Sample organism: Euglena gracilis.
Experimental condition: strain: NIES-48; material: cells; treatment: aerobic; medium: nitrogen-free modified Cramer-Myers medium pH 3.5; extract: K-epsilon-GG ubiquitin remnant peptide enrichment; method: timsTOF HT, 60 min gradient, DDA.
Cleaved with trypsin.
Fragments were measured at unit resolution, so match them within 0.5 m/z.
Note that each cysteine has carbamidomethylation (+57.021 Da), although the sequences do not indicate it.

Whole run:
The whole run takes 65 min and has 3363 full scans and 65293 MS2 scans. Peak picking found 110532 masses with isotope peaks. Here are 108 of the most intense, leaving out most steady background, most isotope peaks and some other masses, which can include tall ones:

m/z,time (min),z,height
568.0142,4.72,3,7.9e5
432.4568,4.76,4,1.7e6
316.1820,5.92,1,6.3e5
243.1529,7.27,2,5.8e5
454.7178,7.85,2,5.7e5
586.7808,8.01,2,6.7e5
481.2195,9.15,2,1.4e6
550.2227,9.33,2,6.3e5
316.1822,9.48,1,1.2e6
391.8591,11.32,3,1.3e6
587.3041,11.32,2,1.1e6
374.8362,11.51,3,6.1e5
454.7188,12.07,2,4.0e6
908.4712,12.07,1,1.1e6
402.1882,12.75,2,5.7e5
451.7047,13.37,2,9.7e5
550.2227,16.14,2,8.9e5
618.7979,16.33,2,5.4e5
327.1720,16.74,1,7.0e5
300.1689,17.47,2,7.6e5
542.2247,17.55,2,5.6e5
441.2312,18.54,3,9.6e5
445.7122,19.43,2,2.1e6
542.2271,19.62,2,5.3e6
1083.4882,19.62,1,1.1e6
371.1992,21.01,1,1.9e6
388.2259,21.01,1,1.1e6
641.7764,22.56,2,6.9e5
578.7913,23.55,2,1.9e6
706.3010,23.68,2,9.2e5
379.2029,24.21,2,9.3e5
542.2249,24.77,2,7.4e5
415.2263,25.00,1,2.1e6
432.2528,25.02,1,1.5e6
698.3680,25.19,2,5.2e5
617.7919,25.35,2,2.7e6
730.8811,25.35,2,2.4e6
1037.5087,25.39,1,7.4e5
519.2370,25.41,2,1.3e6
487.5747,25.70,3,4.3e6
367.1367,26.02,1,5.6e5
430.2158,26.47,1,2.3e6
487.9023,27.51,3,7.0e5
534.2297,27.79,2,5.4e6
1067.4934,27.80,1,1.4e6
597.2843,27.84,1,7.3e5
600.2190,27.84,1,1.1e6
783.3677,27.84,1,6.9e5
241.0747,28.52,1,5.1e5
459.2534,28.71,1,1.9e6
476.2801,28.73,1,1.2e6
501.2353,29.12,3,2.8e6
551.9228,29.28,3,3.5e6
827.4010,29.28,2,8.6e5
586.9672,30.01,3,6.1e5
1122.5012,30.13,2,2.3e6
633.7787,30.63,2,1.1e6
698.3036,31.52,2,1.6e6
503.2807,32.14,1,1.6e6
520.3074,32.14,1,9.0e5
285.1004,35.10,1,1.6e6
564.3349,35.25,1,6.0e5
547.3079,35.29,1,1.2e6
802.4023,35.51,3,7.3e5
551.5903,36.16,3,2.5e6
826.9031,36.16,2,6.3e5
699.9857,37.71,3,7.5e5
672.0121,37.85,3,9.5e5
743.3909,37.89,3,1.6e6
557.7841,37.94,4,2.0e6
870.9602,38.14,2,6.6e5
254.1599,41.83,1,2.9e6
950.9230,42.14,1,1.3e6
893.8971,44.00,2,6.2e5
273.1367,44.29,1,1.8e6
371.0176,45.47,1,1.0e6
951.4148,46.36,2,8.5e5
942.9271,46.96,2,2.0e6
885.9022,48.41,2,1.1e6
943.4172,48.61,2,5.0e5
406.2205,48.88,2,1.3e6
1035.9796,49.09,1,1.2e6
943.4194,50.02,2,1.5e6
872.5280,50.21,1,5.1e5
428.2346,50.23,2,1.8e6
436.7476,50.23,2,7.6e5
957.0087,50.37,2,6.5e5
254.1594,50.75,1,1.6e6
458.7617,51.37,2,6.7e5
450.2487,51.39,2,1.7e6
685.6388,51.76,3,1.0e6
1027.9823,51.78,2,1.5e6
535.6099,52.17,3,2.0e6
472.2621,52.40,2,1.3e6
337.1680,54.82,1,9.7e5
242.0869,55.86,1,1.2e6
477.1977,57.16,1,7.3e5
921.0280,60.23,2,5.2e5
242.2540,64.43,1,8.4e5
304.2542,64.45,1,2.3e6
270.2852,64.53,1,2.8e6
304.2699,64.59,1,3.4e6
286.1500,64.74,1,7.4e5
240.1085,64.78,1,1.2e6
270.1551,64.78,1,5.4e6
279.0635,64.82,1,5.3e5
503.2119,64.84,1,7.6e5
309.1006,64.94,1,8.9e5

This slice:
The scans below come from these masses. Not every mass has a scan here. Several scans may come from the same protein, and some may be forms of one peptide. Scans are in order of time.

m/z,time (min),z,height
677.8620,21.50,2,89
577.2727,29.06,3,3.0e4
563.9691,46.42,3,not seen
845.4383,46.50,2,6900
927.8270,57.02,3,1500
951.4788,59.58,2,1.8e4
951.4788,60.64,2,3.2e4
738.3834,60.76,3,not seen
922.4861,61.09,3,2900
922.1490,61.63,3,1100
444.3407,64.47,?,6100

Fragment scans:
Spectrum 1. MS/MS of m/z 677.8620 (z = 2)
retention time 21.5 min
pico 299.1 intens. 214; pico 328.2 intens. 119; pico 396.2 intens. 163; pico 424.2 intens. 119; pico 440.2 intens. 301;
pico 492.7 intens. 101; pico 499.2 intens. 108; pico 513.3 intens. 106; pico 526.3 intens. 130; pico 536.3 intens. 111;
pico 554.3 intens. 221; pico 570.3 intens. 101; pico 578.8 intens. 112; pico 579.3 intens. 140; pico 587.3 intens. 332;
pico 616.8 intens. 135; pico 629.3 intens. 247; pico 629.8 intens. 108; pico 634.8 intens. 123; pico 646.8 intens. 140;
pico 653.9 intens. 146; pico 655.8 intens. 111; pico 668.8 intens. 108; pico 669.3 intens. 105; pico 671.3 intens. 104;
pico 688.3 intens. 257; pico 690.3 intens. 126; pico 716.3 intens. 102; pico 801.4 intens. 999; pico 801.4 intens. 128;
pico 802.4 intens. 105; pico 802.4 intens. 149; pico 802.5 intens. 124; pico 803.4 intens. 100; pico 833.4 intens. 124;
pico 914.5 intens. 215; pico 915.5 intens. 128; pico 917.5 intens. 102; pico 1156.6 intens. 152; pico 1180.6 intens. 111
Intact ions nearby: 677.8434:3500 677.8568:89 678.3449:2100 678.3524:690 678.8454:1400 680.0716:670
Fragment ions: [(440.2, "y3"), (587.3, "y4"), (688.3, "y5"), (801.4, "y6"), (914.5, "y7"), (1156.6, "y10"), (578.8, "y10(2+)"), (629.3, "y11(2+)"), (554.3, "b6"), (1180.6, "b11"), (570.3, "y4-NH3"), (671.3, "y5-NH3"), (424.2, "b5-NH3"), (536.3, "b6-H2O"), (299.1, "a4"), (526.3, "a6"), (668.8, "precursor-H2O(2+)")]
Proposed peptide: PTGANIITFHQR
Certainty: 99%
Competing matches: none

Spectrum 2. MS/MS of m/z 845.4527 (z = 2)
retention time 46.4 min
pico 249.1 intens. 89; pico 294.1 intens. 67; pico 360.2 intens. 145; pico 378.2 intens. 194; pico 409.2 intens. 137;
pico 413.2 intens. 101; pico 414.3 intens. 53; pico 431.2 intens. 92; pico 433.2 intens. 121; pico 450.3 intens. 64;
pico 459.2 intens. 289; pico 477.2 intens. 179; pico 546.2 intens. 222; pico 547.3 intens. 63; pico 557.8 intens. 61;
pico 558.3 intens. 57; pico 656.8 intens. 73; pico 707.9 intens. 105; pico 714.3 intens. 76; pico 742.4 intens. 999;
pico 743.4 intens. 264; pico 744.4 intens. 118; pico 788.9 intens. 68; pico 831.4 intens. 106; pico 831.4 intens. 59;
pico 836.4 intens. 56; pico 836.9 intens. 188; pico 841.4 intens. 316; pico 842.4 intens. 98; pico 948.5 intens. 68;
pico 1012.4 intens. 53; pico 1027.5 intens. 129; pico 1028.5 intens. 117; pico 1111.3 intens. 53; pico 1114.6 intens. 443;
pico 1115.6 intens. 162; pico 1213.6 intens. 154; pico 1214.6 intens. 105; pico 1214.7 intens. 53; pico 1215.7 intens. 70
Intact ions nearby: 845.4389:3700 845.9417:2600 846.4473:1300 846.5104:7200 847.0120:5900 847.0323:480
Fragment ions: [(294.1, "y2"), (409.2, "y3"), (546.2, "y4"), (742.4, "y6"), (841.4, "y7"), (1027.5, "y8"), (1114.6, "y9"), (557.8, "y9(2+)"), (1213.6, "y10"), (656.8, "y11(2+)"), (707.9, "y12(2+)"), (788.9, "y13(2+)"), (378.2, "b3"), (477.2, "b4"), (948.5, "b8"), (360.2, "b3-H2O"), (459.2, "b4-H2O"), (558.3, "b5-H2O"), (831.4, "b7-H2O"), (249.1, "a2"), (836.4, "precursor-H2O(2+)"), (547.3, "y4 iso1"), (743.4, "y6 iso1"), (842.4, "y7 iso1"), (1115.6, "y9 iso1"), (1214.6, "y10 iso1")]
Proposed peptide: LYTVVSWVPVHDFK
Certainty: 99%
Competing matches: none

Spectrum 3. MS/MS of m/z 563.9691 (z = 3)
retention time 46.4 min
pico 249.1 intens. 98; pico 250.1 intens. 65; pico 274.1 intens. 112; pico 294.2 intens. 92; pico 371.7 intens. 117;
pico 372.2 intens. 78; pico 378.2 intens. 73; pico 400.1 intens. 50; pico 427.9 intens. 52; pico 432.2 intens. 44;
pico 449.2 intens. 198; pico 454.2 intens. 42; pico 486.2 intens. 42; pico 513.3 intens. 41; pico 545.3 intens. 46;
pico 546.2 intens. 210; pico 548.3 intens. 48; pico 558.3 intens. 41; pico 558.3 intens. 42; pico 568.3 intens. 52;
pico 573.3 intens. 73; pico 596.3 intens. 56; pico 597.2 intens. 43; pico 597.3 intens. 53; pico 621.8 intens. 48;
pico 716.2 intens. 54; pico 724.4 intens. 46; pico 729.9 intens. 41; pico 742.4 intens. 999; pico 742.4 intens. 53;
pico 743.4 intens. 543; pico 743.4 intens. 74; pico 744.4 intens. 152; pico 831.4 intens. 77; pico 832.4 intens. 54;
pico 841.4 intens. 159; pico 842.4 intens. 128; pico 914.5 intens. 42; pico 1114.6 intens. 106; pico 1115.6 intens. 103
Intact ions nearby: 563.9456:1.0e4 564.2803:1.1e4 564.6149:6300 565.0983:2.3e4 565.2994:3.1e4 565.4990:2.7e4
Same neutral mass as scan 2, at another charge and at about the same time. The peaks in common include that scan's b3, y2, y4, y6, y7 and y9.
Fragment ions: [(294.2, "y2"), (546.2, "y4"), (274.1, "y4(2+)"), (742.4, "y6"), (371.7, "y6(2+)"), (841.4, "y7"), (1114.6, "y9"), (378.2, "b3"), (724.4, "y6-H2O"), (831.4, "b7-H2O"), (249.1, "a2"), (449.2, "a4")]
Proposed peptide: LYTVVSWVPVHDFK
Certainty: 90%
Competing matches: none

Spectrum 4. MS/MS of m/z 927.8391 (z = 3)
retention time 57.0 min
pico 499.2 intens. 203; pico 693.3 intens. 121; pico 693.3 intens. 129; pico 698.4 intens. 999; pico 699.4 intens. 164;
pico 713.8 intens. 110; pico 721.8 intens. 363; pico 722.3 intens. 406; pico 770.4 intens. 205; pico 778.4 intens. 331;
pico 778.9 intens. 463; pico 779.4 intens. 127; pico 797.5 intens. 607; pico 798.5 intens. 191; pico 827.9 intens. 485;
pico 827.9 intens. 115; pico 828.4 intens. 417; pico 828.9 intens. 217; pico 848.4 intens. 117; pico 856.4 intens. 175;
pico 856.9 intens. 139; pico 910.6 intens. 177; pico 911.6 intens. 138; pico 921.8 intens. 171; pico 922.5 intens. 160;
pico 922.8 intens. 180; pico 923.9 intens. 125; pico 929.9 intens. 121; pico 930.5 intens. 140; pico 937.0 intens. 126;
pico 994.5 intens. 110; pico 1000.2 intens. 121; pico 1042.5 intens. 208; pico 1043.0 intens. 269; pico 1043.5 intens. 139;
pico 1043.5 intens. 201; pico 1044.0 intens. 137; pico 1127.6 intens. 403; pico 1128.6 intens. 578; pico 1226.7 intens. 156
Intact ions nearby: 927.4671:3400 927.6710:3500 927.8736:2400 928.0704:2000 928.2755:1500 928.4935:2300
Fragment ions: [(698.4, "y6"), (797.5, "y7"), (910.6, "y8"), (1127.6, "y10"), (1226.7, "y11"), (693.3, "b12(2+)"), (722.3, "b13(2+)"), (778.9, "b14(2+)"), (827.9, "b15(2+)"), (856.4, "b16(2+)"), (937.0, "b17(2+)"), (1043.0, "b19(2+)"), (921.8, "precursor-H2O(3+)"), (699.4, "y6 iso1"), (798.5, "y7 iso1")]
Proposed peptide: QGEIINGRWAM(ox)LGIVGCIVPELLAR
Certainty: 90%
Competing matches: none

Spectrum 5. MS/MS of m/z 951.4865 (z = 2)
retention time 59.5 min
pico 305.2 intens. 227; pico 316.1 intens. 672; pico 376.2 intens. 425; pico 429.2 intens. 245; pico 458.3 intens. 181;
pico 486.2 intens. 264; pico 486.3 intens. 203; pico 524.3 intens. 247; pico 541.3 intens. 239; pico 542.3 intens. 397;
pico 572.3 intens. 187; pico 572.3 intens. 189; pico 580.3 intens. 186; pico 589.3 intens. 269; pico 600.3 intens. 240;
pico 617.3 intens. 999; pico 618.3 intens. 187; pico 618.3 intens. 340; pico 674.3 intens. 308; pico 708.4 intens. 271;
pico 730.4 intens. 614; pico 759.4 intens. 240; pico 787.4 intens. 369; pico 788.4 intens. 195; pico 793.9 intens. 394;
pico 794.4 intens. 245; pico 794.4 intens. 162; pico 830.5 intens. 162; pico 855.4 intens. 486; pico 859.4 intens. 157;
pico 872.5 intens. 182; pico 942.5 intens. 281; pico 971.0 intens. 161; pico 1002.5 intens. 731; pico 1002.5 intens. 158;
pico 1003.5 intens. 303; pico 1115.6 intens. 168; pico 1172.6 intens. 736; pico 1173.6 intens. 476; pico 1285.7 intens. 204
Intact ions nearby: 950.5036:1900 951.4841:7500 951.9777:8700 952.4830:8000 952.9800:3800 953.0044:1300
Fragment ions: [(305.2, "y3"), (376.2, "y4"), (580.3, "y6"), (708.4, "y7"), (855.4, "y8"), (1002.5, "y9"), (1115.6, "y10"), (1172.6, "y11"), (1285.7, "y12"), (793.9, "y15(2+)"), (859.4, "y16(2+)"), (316.1, "b3"), (429.2, "b4"), (486.2, "b5"), (617.3, "b6"), (730.4, "b7"), (787.4, "b8"), (458.3, "a5"), (589.3, "a6"), (759.4, "a8"), (872.5, "a9"), (942.5, "precursor-H2O(2+)"), (618.3, "b6 iso1"), (788.4, "b8 iso1"), (1173.6, "y11 iso1")]
Proposed peptide: LAMLGMLGLFM(ox)QGFATGK
Certainty: 99%
Competing matches: none

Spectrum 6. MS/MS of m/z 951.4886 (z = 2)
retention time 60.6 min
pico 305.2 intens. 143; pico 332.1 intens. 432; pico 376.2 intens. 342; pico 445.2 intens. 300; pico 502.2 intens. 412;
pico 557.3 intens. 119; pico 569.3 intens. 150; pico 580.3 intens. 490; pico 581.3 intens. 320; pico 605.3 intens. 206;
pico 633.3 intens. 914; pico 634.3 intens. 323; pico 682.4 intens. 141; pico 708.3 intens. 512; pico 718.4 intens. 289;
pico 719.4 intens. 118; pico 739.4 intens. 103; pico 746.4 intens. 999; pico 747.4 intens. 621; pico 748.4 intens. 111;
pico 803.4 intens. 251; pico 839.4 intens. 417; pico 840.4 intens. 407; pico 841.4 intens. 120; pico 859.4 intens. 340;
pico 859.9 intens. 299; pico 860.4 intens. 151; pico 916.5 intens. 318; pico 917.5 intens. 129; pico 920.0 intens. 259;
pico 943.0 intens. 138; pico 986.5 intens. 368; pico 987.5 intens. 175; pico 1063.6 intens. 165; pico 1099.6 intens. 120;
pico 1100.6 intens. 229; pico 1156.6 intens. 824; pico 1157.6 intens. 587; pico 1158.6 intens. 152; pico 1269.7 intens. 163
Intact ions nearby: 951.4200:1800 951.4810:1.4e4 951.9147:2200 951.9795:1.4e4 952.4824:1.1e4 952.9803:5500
The same precursor as scan 5. A modification may sit on another residue here, which would move the fragments between the two sites. Recurring here: scan 5's y3, y4, y6, y7 and y16(2+).
Fragment ions: [(305.2, "y3"), (376.2, "y4"), (580.3, "y6"), (708.3, "y7"), (839.4, "y8"), (986.5, "y9"), (1099.6, "y10"), (1156.6, "y11"), (1269.7, "y12"), (859.4, "y16(2+)"), (332.1, "b3"), (445.2, "b4"), (502.2, "b5"), (633.3, "b6"), (746.4, "b7"), (803.4, "b8"), (916.5, "b9"), (1063.6, "b10"), (605.3, "a6"), (718.4, "a7"), (634.3, "b6 iso1"), (747.4, "b7 iso1"), (917.5, "b9 iso1"), (987.5, "y9 iso1"), (1157.6, "y11 iso1")]
Proposed peptide: LAM(ox)LGMLGLFMQGFATGK
Certainty: 90%
Competing matches: LAMLGM(ox)LGLFMQGFATGK (5%)

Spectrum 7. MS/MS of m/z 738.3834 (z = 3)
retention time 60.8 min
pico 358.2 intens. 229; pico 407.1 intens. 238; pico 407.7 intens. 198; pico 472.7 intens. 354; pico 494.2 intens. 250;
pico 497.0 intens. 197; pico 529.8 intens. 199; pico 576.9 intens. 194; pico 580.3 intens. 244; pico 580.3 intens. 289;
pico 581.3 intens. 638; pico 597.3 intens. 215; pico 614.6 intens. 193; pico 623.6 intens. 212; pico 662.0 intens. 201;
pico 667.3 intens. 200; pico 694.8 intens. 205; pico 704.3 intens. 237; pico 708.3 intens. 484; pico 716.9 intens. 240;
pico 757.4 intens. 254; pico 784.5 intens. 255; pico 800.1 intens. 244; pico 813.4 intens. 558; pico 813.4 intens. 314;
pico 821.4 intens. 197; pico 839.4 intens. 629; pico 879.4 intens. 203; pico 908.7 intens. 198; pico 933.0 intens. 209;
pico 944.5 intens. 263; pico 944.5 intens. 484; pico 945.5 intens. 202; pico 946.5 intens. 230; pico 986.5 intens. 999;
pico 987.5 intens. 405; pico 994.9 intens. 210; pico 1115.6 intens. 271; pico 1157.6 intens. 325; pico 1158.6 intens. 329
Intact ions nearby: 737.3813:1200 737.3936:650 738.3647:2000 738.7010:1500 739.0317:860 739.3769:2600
Compared with scan 6, the neutral mass is about 311.17 Da heavier. The peaks in common include that scan's y6, y7, y8 and y9. Moved by the same mass: scan 6's b5 to 813.4 (b8 here), b6 to 944.5 (b9 here).
Fragment ions: [(580.3, "y6"), (708.3, "y7"), (839.4, "y8"), (986.5, "y9"), (813.4, "b8"), (407.1, "b8(2+)"), (944.5, "b9"), (472.7, "b9(2+)"), (529.8, "b10(2+)"), (614.6, "b12(2+)"), (358.2, "y4-H2O"), (821.4, "y8-H2O"), (494.2, "b5-H2O"), (946.5, "b18-NH3(2+) or b18-H2O(2+)"), (945.5, "b9 iso1"), (987.5, "y9 iso1")]
Proposed peptide: NGRLAMLGMLGLFMQGFATGK
Certainty: 90%
Competing matches: none

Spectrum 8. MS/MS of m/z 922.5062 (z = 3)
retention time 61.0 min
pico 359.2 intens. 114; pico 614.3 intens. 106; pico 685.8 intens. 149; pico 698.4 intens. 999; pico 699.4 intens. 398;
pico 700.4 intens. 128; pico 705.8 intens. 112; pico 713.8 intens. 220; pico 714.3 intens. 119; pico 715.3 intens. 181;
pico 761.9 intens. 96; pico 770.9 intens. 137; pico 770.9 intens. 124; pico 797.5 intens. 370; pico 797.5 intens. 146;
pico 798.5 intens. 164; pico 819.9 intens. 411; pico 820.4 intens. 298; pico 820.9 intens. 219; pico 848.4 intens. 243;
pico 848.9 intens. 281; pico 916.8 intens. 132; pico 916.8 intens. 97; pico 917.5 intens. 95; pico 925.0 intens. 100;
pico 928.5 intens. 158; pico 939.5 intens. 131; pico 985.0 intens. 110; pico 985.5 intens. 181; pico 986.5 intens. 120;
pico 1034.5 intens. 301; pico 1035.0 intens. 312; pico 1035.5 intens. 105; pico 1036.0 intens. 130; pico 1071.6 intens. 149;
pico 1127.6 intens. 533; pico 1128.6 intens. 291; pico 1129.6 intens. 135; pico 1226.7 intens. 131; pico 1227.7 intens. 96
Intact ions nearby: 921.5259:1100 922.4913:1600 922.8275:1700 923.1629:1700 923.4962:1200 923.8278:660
Against scan 4, this peptide measures about 16.00 Da lighter. Shared peaks include scan 4's y6, y7, y10 and y11. Moved by the same mass, divided by the ion's charge: scan 4's b14(2+) to 770.9, b15(2+) to 819.9, b19(2+) to 1035.0.
Fragment ions: [(359.2, "y3"), (698.4, "y6"), (797.5, "y7"), (1127.6, "y10"), (1226.7, "y11"), (713.8, "b13(2+)"), (770.9, "b14(2+)"), (819.9, "b15(2+)"), (848.9, "b16(2+)"), (928.5, "b17(2+)"), (985.5, "b18(2+)"), (1035.0, "b19(2+)"), (761.9, "b14-NH3(2+) or b14-H2O(2+)"), (916.8, "precursor-H2O(3+)"), (699.4, "y6 iso1"), (1128.6, "y10 iso1"), (1227.7, "y11 iso1")]
Proposed peptide: QGEIINGRWAMLGIVGCIVPELLAR
Certainty: 90%
Competing matches: none

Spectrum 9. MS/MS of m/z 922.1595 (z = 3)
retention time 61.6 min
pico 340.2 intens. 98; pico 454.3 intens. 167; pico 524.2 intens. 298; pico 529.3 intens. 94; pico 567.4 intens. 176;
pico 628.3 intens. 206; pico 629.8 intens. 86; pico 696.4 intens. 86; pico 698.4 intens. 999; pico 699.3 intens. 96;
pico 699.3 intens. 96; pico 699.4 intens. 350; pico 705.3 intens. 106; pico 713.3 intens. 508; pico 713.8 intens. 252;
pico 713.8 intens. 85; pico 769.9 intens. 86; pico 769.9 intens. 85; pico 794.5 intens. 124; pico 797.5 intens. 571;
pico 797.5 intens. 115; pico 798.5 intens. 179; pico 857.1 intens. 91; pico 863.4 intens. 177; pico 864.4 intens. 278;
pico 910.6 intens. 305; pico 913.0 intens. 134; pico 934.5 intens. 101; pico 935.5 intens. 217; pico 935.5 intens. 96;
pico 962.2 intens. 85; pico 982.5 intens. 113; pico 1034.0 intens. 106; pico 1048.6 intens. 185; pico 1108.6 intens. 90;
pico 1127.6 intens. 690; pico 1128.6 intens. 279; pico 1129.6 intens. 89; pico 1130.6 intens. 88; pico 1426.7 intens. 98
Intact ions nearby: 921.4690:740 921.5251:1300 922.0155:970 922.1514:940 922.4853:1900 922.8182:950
Compared with scan 4, the neutral mass is about 17.04 Da lighter. Shared peaks include scan 4's y6, y7, y8 and y10. Shifted by that mass, divided by the ion's charge: scan 4's b13(2+) to 713.3, b14(2+) to 769.9, b19(2+) to 1034.0.
Fragment ions: [(698.4, "y6"), (797.5, "y7"), (910.6, "y8"), (1127.6, "y10"), (864.4, "y16(2+)"), (524.2, "b5"), (1108.6, "b10"), (628.3, "b11(2+)"), (713.3, "b13(2+)"), (769.9, "b14(2+)"), (1034.0, "b19(2+)"), (454.3, "y4-H2O"), (699.3, "y6 iso1"), (1128.6, "y10 iso1")]
Proposed peptide: (pyro)-QGEIINGRWAM(ox)LGIVGCIVPELLAR
Certainty: 90%
Competing matches: none

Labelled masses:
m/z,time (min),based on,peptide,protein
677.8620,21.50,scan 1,PTGANIITFHQR,Chloroplast light-harvesting complex II protein Lhcbm3 (A4QPH9)
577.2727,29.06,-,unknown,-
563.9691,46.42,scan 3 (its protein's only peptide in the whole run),LYTVVSWVPVHDFK,60S large subunit ribosomal protein eL31 (A0A7L5NT37) (rests on one peptide)
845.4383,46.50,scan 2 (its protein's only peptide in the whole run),LYTVVSWVPVHDFK,60S large subunit ribosomal protein eL31 (A0A7L5NT37) (rests on one peptide)
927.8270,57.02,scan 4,QGEIINGRWAM(ox)LGIVGCIVPELLAR,Chloroplast light-harvesting complex II protein Lhcbm3 (A4QPH9)
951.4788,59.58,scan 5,LAMLGMLGLFM(ox)QGFATGK,Chloroplast light-harvesting complex II protein Lhcbm3 (A4QPH9)
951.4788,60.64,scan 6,LAM(ox)LGMLGLFMQGFATGK (site uncertain),Chloroplast light-harvesting complex II protein Lhcbm3 (A4QPH9)
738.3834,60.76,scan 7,NGRLAMLGMLGLFMQGFATGK,Chloroplast light-harvesting complex II protein Lhcbm3 (A4QPH9)
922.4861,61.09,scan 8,QGEIINGRWAMLGIVGCIVPELLAR,Chloroplast light-harvesting complex II protein Lhcbm3 (A4QPH9)
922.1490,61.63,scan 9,(pyro)-QGEIINGRWAM(ox)LGIVGCIVPELLAR,Chloroplast light-harvesting complex II protein Lhcbm3 (A4QPH9)
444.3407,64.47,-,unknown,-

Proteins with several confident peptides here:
- Scans 1, 4, 5, 6, 7, 8 and 9: 4 peptides of Chloroplast light-harvesting complex II protein Lhcbm3 (A4QPH9, Euglena gracilis). These scans cover residues 39-59, 72-83 and 151-175 of its 244 residues.